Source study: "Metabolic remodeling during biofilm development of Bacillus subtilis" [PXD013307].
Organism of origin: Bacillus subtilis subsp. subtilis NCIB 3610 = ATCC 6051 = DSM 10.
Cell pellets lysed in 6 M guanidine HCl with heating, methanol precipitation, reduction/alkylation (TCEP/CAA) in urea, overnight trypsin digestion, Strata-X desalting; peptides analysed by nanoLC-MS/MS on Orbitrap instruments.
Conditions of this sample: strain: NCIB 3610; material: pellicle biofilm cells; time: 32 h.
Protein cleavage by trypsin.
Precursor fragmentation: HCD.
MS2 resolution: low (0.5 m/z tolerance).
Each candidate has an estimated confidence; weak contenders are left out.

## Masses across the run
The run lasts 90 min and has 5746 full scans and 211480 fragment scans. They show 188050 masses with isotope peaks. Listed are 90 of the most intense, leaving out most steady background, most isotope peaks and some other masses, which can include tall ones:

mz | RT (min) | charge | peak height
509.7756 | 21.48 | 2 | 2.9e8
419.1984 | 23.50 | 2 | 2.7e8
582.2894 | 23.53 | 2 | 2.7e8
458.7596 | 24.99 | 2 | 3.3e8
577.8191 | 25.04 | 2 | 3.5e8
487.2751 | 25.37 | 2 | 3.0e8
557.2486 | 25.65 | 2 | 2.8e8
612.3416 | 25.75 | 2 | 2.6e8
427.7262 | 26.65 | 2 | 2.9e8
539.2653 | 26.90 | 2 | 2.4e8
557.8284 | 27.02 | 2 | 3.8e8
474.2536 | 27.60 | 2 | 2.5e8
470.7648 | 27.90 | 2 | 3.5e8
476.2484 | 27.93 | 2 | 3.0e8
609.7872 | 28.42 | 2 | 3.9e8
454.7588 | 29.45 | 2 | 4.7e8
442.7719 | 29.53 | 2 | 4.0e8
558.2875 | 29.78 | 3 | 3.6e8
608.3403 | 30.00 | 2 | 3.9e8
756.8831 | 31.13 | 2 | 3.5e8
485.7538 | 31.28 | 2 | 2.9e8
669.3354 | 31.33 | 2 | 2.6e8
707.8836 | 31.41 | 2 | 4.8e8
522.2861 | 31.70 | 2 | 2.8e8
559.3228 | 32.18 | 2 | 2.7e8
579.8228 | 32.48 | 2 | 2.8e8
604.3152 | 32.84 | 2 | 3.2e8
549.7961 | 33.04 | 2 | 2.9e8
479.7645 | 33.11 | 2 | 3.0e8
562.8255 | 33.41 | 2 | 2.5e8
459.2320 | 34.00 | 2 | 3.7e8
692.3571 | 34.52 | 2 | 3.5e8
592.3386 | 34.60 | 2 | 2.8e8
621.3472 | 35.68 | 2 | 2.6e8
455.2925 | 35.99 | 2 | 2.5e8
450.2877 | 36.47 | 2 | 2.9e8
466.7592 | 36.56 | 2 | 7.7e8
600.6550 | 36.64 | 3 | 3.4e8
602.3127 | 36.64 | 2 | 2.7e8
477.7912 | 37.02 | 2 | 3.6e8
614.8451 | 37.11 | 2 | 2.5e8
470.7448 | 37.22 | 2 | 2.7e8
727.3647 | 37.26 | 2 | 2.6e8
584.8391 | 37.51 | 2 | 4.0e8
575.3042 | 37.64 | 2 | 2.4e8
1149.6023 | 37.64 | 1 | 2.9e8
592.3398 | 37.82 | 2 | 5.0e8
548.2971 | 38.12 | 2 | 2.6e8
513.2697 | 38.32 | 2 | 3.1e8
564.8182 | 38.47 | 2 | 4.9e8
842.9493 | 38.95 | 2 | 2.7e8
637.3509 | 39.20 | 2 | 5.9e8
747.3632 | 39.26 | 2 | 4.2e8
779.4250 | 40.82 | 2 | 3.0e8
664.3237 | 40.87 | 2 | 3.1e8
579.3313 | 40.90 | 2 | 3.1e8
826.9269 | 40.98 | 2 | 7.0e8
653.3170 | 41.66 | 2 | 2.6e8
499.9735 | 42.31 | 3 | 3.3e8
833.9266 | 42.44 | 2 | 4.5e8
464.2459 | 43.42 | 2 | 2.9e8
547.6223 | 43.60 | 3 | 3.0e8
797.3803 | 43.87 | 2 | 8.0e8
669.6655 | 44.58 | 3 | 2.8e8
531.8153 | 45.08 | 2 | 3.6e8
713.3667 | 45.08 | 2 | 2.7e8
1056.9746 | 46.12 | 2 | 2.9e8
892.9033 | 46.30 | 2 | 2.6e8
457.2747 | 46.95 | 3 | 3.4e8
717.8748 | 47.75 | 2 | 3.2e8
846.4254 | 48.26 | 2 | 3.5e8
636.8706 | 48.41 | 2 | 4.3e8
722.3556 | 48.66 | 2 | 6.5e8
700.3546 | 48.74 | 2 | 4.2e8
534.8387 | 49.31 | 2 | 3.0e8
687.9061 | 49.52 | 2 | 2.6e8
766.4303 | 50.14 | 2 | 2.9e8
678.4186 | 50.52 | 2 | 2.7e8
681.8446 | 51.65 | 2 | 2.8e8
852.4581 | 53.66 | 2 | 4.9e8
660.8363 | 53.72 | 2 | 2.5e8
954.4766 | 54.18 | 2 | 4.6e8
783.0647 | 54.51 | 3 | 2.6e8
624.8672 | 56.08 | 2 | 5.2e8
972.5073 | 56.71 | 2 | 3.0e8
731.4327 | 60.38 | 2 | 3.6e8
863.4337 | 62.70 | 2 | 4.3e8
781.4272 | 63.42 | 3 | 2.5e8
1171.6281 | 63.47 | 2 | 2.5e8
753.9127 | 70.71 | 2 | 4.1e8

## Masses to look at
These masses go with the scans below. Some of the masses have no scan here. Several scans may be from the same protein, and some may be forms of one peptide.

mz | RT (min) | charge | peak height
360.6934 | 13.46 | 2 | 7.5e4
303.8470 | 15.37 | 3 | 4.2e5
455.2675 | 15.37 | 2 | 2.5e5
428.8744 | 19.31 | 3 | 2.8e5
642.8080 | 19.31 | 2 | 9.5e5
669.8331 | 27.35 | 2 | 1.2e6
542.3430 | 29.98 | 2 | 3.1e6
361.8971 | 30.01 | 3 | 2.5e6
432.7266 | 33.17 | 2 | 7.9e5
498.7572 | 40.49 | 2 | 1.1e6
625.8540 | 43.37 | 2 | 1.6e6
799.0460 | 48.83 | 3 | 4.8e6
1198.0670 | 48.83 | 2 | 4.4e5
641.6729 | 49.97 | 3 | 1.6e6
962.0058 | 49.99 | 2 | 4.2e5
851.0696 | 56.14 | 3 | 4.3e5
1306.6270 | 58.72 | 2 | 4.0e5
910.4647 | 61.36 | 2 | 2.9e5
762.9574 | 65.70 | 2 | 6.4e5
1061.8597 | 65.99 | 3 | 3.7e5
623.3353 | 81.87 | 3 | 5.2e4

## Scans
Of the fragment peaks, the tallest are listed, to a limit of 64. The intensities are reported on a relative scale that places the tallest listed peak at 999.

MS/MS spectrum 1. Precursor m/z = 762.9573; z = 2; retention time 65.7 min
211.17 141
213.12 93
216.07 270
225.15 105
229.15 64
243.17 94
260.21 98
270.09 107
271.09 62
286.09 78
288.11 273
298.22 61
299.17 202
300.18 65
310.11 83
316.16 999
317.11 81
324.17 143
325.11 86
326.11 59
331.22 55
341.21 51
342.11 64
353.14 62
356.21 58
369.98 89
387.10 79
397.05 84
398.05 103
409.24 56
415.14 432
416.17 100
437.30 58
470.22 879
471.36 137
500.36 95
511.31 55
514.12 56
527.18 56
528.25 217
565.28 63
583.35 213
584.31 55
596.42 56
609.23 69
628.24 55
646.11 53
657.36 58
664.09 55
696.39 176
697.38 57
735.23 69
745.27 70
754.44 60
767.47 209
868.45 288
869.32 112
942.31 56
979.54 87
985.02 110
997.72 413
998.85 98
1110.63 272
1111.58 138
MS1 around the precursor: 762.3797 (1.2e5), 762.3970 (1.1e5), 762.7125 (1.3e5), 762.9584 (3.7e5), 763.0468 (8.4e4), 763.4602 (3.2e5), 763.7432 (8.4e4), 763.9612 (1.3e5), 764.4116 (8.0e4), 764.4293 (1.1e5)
Peptide call: WEVLETAILPLIK [99%]
Protein: Chemotaxis protein methyltransferase (cheR, P31105)
Marked peaks: {"y2-NH3": 243.17, "y2": 260.21, "a2": 288.11, "b2": 316.16, "y3-NH3": 356.21, "a3": 387.10, "b3-H2O": 397.05, "b3": 415.14, "b3 isotope": 416.17, "y4": 470.22, "y4 isotope": 471.36, "b4": 528.25, "y5-H2O": 565.28, "y5": 583.35, "y5 isotope": 584.31, "b5": 657.36, "y6": 696.39, "y6 isotope": 697.38, "y7": 767.47, "y8": 868.45, "y8 isotope": 869.32, "b8": 942.31, "y9-H2O": 979.54, "y9": 997.72, "y9 isotope": 998.85, "y10": 1110.63, "y10 isotope": 1111.58}

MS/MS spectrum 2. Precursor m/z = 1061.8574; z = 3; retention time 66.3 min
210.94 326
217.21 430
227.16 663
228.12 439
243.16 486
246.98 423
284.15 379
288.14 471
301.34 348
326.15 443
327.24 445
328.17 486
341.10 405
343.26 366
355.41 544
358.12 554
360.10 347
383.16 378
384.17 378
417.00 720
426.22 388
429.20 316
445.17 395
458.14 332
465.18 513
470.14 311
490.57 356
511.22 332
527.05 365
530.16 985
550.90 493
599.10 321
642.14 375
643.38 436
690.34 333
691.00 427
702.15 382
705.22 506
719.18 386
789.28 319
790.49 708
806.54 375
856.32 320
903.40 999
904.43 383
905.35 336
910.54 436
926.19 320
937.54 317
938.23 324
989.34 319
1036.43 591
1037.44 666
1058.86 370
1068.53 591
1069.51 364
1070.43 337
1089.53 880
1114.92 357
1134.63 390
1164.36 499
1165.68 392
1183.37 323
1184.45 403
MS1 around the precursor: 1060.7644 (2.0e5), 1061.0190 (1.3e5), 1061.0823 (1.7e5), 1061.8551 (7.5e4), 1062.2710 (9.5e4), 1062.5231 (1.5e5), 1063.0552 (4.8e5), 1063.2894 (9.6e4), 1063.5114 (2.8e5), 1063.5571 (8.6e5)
Peptide call: VVEHPDIFVQNTEYTLDDFDYIIELR [99%]
Protein: Uncharacterized protein YmfK (ymfK, O31769)
Marked peaks: {"y2": 288.14, "b3": 328.17, "b4": 465.18, "y4": 530.16, "y5": 643.38, "b12^2+": 690.34, "y6": 806.54, "b9": 1036.43, "y8": 1068.53, "y8 isotope": 1069.51}

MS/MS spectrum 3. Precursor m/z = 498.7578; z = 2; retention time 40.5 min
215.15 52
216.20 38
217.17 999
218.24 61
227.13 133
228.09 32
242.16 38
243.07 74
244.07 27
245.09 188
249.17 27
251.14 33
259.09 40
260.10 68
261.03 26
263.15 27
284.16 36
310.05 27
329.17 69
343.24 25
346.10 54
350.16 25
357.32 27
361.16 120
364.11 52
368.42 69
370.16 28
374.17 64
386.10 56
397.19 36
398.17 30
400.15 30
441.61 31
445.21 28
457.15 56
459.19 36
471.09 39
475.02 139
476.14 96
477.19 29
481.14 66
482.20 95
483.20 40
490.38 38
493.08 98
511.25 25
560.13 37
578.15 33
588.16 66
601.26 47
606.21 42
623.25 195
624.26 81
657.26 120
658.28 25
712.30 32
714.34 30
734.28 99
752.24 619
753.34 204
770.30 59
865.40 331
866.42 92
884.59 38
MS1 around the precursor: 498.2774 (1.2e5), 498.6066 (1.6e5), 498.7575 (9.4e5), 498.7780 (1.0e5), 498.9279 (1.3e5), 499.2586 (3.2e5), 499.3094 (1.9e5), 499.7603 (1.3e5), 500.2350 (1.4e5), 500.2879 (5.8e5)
Peptide call: MLEFDTIK [99%]
Protein: Mini-ribonuclease 3 (mrnC, O31418)
Marked peaks: {"a2": 217.17, "b2-H2O": 227.13, "y2-H2O": 242.16, "y2-NH3": 243.07, "b2": 245.09, "y2": 260.10, "y3-H2O": 343.24, "a3": 346.10, "y3": 361.16, "b3": 374.17, "y4-NH3": 459.19, "y5-NH3": 606.21, "y5": 623.25, "y5 isotope": 624.26, "y6-H2O": 734.28, "y6": 752.24, "y6 isotope": 753.34, "y7": 865.40, "y7 isotope": 866.42}

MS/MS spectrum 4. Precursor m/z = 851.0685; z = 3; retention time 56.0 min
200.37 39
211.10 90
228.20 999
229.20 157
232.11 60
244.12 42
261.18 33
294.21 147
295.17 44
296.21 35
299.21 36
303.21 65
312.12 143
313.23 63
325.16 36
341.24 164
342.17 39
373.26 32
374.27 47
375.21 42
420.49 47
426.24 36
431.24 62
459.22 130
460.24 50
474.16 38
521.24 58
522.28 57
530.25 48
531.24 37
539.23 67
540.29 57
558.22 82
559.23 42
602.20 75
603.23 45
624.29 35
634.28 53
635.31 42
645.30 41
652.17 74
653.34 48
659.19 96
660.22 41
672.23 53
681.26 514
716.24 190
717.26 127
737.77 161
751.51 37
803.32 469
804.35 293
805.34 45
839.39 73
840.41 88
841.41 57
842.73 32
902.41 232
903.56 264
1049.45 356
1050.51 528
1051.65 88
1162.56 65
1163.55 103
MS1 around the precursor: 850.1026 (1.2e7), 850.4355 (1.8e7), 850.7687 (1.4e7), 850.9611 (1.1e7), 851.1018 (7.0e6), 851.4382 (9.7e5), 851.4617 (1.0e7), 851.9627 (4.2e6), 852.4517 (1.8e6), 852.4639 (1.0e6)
Peptide call: no confident match

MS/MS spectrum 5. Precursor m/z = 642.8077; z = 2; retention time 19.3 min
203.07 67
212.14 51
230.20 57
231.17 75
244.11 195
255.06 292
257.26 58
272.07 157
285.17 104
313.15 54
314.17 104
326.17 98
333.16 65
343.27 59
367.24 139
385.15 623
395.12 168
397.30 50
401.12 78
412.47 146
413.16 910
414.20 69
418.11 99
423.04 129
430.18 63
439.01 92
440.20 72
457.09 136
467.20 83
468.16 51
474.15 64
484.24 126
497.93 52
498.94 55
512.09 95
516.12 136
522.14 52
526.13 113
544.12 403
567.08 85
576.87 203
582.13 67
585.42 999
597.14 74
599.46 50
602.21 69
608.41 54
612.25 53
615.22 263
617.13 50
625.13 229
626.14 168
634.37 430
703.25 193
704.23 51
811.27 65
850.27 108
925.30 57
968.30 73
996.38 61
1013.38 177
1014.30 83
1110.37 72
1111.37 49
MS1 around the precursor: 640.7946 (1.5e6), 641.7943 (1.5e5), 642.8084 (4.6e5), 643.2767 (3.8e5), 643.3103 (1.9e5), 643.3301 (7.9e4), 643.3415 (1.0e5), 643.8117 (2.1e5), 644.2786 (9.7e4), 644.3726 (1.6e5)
Peptide call: DRYFTQNANR [99%]
Protein: Chemotaxis protein methyltransferase (cheR, P31105)
Marked peaks: {"a2": 244.11, "b2-NH3": 255.06, "b2": 272.07, "b3-NH3": 418.11, "y4-NH3": 457.09, "y4": 474.15, "b4": 582.13, "y9^2+": 585.42, "y5": 602.21, "y6": 703.25, "y6 isotope": 704.23, "b6": 811.27, "y7": 850.27, "b7": 925.30, "y8": 1013.38, "y8 isotope": 1014.30, "b9": 1110.37, "b9 isotope": 1111.37}

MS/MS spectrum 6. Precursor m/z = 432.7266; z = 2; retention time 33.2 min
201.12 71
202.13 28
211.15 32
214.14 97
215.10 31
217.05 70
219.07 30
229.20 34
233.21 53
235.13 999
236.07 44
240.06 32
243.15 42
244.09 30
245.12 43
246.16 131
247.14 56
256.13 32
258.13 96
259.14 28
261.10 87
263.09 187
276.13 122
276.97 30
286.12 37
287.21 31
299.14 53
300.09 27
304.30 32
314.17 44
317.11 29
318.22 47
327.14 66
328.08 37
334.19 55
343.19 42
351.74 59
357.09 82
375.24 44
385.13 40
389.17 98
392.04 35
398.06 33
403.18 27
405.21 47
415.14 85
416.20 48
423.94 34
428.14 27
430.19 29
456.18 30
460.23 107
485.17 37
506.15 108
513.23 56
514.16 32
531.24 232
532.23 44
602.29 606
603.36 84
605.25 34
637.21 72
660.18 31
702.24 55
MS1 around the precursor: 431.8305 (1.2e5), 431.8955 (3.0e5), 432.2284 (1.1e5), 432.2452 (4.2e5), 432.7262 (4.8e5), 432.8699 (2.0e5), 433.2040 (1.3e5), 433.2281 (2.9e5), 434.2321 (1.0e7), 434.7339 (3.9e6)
Peptide call: DFAAALEK [99%]
Protein: Chemotaxis protein methyltransferase (cheR, P31105)
Marked peaks: {"a2": 235.13, "b2-H2O": 245.12, "y2-H2O": 258.13, "b2": 263.09, "y2": 276.13, "b3": 334.19, "y3": 389.17, "b4": 405.21, "y4": 460.23, "y5-H2O": 513.23, "y5": 531.24, "y5 isotope": 532.23, "y6": 602.29, "y6 isotope": 603.36}

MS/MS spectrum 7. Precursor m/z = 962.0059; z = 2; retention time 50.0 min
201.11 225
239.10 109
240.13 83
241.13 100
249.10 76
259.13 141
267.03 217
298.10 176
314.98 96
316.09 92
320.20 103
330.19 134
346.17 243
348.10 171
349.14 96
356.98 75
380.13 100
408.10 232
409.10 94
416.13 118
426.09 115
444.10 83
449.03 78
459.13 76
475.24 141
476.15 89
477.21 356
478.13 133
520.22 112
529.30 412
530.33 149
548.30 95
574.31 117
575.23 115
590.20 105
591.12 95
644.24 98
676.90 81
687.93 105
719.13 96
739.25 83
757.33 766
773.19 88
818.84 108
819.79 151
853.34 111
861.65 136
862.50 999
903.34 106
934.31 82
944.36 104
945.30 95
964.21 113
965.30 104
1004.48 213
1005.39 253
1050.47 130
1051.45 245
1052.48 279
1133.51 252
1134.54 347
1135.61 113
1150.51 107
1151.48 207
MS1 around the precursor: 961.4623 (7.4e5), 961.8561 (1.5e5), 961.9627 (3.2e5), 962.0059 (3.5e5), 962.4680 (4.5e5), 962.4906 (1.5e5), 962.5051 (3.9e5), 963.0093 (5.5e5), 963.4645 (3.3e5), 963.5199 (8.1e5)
Peptide call: SIPLHEIETMQDIAGLR [99%]
Protein: GTP pyrophosphokinase YjbM (yjbM, O31611)
Marked peaks: {"b2": 201.11, "b3": 298.10, "y4": 416.13, "a5": 520.22, "y5": 529.30, "b5": 548.30, "y6": 644.24, "y13^2+": 757.33, "y8": 903.34, "y9": 1004.48, "y10": 1133.51, "b10": 1151.48}

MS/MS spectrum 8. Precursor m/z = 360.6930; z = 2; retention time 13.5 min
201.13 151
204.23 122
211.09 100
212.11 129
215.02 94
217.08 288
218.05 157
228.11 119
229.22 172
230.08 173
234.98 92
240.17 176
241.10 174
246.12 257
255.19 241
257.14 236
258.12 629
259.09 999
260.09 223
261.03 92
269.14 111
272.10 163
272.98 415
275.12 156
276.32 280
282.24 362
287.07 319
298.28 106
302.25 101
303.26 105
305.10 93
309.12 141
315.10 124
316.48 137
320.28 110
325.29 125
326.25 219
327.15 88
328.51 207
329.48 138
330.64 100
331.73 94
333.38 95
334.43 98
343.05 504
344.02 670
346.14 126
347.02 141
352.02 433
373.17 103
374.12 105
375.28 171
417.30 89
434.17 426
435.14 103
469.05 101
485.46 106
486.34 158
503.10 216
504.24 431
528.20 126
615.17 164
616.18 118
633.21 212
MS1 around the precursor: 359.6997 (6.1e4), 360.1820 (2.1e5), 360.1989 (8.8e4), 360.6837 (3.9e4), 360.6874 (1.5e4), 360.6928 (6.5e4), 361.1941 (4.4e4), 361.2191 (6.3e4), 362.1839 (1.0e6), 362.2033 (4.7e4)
Peptide call: GAFAQAR [30%]
Protein: SubB (subB, Q2XP39), if the peptide is right
Marked peaks: {"y2": 246.12, "b3-H2O": 258.12, "b3": 276.32, "precursor-H2O^2+": 352.02, "y3": 374.12}

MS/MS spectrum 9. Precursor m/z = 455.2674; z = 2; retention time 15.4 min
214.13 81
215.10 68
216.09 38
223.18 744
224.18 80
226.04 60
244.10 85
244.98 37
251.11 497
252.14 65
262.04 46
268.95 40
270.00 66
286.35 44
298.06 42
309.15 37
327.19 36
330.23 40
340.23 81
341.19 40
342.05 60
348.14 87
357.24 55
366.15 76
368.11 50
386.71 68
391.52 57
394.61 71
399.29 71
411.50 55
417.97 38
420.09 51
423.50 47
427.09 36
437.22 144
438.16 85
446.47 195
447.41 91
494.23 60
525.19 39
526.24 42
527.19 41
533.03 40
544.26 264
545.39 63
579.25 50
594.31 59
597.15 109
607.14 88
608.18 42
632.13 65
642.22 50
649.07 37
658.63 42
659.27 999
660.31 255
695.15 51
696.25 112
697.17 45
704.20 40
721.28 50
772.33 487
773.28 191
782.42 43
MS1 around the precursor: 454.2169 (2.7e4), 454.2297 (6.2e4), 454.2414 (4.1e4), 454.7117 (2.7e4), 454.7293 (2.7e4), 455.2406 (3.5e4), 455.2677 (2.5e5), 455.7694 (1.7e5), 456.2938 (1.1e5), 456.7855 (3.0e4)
Peptide call: HIDQIKR [99%]
Protein: Uncharacterized protein YmfK (ymfK, O31769)
Marked peaks: {"a2": 223.18, "b2": 251.11, "b3-H2O": 348.14, "b3": 366.15, "precursor-H2O^2+": 446.47, "b4": 494.23, "y4": 544.26, "y4 isotope": 545.39, "b5": 607.14, "b5 isotope": 608.18, "y5": 659.27, "y5 isotope": 660.31, "y6": 772.33, "y6 isotope": 773.28}

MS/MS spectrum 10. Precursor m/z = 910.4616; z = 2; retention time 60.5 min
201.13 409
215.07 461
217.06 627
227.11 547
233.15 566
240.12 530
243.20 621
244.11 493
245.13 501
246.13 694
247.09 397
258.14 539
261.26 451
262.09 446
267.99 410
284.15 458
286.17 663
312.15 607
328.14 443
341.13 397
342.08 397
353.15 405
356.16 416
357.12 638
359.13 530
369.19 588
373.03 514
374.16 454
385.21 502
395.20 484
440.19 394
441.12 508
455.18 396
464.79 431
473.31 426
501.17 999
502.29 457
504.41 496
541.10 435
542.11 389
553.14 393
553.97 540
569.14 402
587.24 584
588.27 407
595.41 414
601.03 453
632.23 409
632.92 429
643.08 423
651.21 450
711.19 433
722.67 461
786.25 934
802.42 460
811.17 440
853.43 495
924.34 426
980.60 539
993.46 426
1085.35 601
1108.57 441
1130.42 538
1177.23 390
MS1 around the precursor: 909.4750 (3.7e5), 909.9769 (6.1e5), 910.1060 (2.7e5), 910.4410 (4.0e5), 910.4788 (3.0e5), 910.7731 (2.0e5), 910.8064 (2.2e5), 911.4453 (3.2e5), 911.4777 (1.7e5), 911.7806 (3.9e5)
Peptide call: none found

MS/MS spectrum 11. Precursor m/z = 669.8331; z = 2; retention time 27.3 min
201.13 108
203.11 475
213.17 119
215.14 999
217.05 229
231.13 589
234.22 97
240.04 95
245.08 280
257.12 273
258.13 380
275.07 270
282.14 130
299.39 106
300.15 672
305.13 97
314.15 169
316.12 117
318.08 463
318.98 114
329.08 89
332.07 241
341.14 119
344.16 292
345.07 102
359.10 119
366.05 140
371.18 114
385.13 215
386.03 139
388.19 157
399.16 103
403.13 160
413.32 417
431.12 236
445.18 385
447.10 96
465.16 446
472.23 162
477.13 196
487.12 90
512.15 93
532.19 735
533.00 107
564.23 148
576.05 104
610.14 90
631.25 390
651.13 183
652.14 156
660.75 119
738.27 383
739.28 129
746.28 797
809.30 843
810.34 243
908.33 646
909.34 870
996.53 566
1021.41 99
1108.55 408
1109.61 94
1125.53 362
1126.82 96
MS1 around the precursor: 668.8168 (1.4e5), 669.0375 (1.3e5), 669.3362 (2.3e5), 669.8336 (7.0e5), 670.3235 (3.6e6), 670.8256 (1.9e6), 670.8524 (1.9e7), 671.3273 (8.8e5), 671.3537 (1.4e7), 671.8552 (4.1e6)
Peptide call: TESIVASSVC(cam)ASK [99%]
Protein: Uncharacterized protein YmfK (ymfK, O31769)
Marked peaks: {"a2": 203.11, "y2-NH3": 217.05, "b2": 231.13, "y2": 234.22, "b3-H2O": 300.15, "y3": 305.13, "b3": 318.08, "a4": 403.13, "b4": 431.12, "y4": 465.16, "b5-H2O": 512.15, "y5": 564.23, "y6": 651.13, "precursor-H2O^2+": 660.75, "y7": 738.27, "y7 isotope": 739.28, "y8": 809.30, "y8 isotope": 810.34, "y9": 908.33, "y10": 1021.41, "y11": 1108.55, "y11 isotope": 1109.61}

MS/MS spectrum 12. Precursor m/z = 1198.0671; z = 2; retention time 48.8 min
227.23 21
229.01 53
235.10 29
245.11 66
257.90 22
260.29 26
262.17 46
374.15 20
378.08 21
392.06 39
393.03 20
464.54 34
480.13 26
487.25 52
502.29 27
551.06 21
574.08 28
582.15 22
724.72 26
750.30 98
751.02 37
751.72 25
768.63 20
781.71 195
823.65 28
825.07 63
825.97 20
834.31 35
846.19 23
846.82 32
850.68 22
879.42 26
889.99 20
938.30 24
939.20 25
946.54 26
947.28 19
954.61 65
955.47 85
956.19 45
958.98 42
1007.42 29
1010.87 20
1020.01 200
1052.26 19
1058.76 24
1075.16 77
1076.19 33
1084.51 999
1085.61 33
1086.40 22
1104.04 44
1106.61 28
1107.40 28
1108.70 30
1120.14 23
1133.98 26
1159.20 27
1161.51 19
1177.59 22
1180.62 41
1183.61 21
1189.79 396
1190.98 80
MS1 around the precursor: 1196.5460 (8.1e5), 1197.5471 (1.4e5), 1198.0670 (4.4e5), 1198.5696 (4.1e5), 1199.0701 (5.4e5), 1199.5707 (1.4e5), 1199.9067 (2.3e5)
Peptide call: LDEEMSEIRGEVQEAQAAFSR [99%]
Protein: GTP pyrophosphokinase YjbM (yjbM, O31611)
Marked peaks: {"y2-NH3": 245.11, "y2": 262.17, "y4": 480.13, "b4": 487.25, "y7": 750.30, "y14^2+": 781.71, "b7": 834.31, "y8": 879.42, "y9": 1007.42, "y10": 1106.61}

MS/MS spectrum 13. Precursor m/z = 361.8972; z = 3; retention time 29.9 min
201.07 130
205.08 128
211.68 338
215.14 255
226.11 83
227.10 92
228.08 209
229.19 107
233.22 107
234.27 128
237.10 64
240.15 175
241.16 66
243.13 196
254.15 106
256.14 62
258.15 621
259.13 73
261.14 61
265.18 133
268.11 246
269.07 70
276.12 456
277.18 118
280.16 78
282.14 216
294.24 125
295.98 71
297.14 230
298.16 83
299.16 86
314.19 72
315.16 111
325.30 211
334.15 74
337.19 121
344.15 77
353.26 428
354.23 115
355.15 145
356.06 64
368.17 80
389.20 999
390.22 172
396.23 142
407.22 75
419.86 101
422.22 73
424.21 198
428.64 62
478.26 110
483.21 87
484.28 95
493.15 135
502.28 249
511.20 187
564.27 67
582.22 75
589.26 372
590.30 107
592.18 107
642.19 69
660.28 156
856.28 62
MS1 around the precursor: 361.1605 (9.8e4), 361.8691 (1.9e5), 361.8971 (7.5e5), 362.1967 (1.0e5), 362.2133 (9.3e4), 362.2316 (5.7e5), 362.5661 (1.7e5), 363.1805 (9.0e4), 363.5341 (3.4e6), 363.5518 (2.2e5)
Peptide call: VKPVASILEK [99%]
Protein: GTP pyrophosphokinase YjbM (yjbM, O31611)
Marked peaks: {"b2": 228.08, "y2": 276.12, "a3": 297.14, "b3": 325.30, "y3": 389.20, "y3 isotope": 390.22, "b4-NH3": 407.22, "b4": 424.21, "y8^2+": 428.64, "y4": 502.28, "b6-H2O": 564.27, "b6": 582.22, "y5": 589.26, "y5 isotope": 590.30, "y6": 660.28}

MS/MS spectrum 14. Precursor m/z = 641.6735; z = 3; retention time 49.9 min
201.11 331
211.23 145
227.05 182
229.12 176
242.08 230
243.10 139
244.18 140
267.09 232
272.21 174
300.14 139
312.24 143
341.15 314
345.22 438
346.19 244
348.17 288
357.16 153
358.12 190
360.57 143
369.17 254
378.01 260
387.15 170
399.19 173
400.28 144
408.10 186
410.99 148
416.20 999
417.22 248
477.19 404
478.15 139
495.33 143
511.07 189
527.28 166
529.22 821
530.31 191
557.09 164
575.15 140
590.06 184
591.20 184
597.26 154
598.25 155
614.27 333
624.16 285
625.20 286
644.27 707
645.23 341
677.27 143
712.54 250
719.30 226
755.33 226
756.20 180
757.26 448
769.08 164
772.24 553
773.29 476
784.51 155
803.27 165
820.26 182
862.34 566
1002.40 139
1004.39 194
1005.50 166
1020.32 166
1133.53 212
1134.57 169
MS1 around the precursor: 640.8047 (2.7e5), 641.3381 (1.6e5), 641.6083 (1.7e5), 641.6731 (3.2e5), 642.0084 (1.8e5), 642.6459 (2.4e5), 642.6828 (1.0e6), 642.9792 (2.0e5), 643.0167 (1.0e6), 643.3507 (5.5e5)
Same neutral mass as scan 7, at another charge and at about the same time. Shared peaks include scan 7's b2, y4, y5, y6, y9, y10 and y13^2+.
Peptide call: SIPLHEIETMQDIAGLR [99%]
Protein: GTP pyrophosphokinase YjbM (yjbM, O31611)
Marked peaks: {"b2": 201.11, "y3": 345.22, "y4-NH3": 399.19, "b4": 410.99, "y4": 416.20, "y4 isotope": 417.22, "y5": 529.22, "y5 isotope": 530.31, "y15^3+": 575.15, "y11^2+": 624.16, "y6": 644.27, "y6 isotope": 645.23, "b6": 677.27, "y7-NH3": 755.33, "y13^2+": 757.26, "y7": 772.24, "y15^2+": 862.34, "y9": 1004.39, "b9": 1020.32, "y10": 1133.53, "y10 isotope": 1134.57}

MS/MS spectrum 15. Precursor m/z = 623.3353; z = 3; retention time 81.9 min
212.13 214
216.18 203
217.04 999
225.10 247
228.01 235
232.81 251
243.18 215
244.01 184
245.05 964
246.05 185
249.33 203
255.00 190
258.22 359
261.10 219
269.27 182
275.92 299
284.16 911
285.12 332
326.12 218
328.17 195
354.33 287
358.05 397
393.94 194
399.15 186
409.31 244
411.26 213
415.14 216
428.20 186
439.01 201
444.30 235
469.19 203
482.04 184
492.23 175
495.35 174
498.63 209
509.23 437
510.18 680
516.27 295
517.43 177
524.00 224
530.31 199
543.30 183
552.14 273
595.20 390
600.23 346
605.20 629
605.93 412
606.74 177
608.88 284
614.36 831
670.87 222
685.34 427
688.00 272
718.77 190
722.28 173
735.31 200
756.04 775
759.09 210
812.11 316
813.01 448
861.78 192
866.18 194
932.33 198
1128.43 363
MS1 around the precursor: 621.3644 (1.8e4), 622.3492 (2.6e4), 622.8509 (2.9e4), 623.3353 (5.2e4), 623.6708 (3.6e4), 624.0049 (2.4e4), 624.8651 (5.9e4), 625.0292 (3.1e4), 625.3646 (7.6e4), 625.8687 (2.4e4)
Peptide call: DELGLLVDFMAELFKK [99%]
Protein: Uncharacterized protein YmfK (ymfK, O31769)
Marked peaks: {"a2": 217.04, "b2": 245.05, "b3": 358.05, "b4": 415.14, "b8^2+": 428.20, "b5-H2O": 510.18, "y10^2+": 614.36, "y11^2+": 670.87, "b7-H2O": 722.28, "y6": 735.31, "y13^2+": 756.04, "y14^2+": 812.11, "b15^2+": 861.78, "y9": 1128.43}

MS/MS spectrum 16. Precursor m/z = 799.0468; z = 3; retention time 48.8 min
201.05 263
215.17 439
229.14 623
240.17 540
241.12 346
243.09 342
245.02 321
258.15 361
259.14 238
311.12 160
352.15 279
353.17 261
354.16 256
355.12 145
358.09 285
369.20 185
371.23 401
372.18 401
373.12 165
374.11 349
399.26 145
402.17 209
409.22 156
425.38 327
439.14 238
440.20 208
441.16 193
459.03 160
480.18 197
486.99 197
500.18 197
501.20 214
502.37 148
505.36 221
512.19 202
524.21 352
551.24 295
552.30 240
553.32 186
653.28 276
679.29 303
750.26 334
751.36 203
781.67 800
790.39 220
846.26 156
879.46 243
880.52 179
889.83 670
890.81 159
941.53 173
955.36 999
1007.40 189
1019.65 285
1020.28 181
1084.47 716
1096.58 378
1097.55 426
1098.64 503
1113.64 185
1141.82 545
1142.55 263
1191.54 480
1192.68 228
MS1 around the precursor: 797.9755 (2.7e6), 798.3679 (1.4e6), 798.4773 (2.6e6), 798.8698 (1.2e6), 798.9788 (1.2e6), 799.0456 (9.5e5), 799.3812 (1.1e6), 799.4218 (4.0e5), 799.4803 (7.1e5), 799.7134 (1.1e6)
The same neutral mass as scan 12, at another charge and at about the same time. Recurring here: scan 12's y4, y7, y8, y9 and y14^2+.
Peptide call: LDEEMSEIRGEVQEAQAAFSR [99%]
Protein: GTP pyrophosphokinase YjbM (yjbM, O31611)
Marked peaks: {"a2": 201.05, "b2": 229.14, "b3": 358.09, "y3": 409.22, "y4": 480.18, "y5": 551.24, "y6": 679.29, "y7": 750.26, "y7 isotope": 751.36, "y14^2+": 781.67, "y15^2+": 846.26, "y8": 879.46, "y16^2+": 889.83, "y17^2+": 955.36, "y9": 1007.40, "y18^2+": 1019.65, "y19^2+": 1084.47, "y20^2+": 1141.82}

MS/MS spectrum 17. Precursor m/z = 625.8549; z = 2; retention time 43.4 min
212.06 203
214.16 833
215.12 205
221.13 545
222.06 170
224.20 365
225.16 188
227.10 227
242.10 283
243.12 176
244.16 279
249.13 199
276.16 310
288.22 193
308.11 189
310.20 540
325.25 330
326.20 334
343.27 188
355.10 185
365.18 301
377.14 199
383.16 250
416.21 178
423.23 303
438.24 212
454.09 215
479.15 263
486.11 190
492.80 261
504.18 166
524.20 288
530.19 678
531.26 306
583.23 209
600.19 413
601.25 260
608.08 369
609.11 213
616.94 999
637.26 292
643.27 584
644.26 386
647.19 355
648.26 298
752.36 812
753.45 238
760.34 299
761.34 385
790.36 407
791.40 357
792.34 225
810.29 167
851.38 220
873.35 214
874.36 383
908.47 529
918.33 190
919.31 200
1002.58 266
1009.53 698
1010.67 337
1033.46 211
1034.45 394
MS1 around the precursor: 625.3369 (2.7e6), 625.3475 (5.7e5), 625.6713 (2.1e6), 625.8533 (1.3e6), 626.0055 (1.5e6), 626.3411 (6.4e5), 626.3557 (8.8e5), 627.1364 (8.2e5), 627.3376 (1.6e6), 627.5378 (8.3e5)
Peptide call: QLTGVDLTLYK [99%]
Protein: Chemotaxis protein methyltransferase (cheR, P31105)
Marked peaks: {"a2": 214.16, "b2-H2O": 224.20, "b2": 242.10, "y2": 310.20, "b3-H2O": 325.25, "b3": 343.27, "b4-NH3": 383.16, "y3": 423.23, "y4": 524.20, "precursor-H2O^2+": 616.94, "y5": 637.26, "y6": 752.36, "y6 isotope": 753.45, "y7": 851.38, "y8": 908.47, "y9": 1009.53, "y9 isotope": 1010.67}

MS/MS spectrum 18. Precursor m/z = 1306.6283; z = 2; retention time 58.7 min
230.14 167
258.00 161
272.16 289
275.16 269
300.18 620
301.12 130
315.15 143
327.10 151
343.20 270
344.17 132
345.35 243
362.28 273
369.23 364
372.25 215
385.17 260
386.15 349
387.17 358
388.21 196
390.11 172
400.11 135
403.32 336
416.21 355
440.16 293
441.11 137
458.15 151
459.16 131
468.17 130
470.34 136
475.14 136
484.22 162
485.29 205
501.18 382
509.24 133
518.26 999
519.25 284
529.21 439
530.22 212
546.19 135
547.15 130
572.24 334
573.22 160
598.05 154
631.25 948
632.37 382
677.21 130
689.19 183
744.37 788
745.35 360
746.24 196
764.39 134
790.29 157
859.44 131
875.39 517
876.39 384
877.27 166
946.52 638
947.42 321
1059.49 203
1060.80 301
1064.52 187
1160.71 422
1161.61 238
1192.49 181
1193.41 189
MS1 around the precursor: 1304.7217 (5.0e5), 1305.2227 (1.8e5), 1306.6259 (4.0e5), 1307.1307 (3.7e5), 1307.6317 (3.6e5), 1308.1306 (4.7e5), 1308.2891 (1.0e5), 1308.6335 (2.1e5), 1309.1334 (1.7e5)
Peptide call: IWSAAC(cam)STGEEPYTLAMLLDQQK [99%]
Protein: Chemotaxis protein methyltransferase (cheR, P31105)
Marked peaks: {"a2": 272.16, "y2": 275.16, "b2": 300.18, "b3-H2O": 369.23, "y3-H2O": 385.17, "b3": 387.17, "y3": 403.32, "b4-H2O": 440.16, "b4": 458.15, "y4": 518.26, "y4 isotope": 519.25, "b5": 529.21, "y5": 631.25, "y5 isotope": 632.37, "b6": 689.19, "y6": 744.37, "y6 isotope": 745.35, "b8-H2O": 859.44, "y7": 875.39, "y8": 946.52, "y8 isotope": 947.42, "y9": 1059.49, "y10": 1160.71, "y10 isotope": 1161.61, "b11": 1192.49}

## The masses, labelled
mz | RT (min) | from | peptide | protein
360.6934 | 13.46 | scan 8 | GAFAQAR (only a guess) | subB, if the peptide is right
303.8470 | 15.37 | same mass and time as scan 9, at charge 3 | HIDQIKR | ymfK
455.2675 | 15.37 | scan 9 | HIDQIKR | ymfK
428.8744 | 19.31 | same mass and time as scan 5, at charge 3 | DRYFTQNANR | cheR
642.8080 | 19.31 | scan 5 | DRYFTQNANR | cheR
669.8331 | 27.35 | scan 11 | TESIVASSVC(cam)ASK | ymfK
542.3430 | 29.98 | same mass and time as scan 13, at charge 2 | VKPVASILEK | yjbM
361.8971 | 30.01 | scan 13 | VKPVASILEK | yjbM
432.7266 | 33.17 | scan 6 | DFAAALEK | cheR
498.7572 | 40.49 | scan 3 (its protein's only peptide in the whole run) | MLEFDTIK | mrnC (rests on one peptide)
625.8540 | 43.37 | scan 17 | QLTGVDLTLYK | cheR
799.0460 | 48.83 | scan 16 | LDEEMSEIRGEVQEAQAAFSR | yjbM
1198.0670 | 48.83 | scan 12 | LDEEMSEIRGEVQEAQAAFSR | yjbM
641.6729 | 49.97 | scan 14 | SIPLHEIETMQDIAGLR | yjbM
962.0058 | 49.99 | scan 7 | SIPLHEIETMQDIAGLR | yjbM
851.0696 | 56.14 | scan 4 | not assigned | -
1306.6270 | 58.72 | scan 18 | IWSAAC(cam)STGEEPYTLAMLLDQQK | cheR
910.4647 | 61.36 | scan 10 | not assigned | -
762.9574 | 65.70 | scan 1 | WEVLETAILPLIK | cheR
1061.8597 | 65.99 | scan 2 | VVEHPDIFVQNTEYTLDDFDYIIELR | ymfK
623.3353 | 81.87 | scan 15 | DELGLLVDFMAELFKK | ymfK

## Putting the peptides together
- Scans 1, 5, 6, 17 and 18: 5 peptides of Chemotaxis protein methyltransferase (cheR, P31105). These scans cover residues 13-23, 45-52, 78-90, 97-119 and 158-167 of its 256 residues.
- Scans 2, 9, 11 and 15: 4 peptides of Uncharacterized protein YmfK (ymfK, O31769). These scans cover residues 59-65, 113-128, 145-157 and 216-241 of its 269 residues.
- Scans 7, 12, 13, 14 and 16: 3 peptides of GTP pyrophosphokinase YjbM (yjbM, O31611). These scans cover residues 47-56, 61-77 and 183-203 of its 211 residues.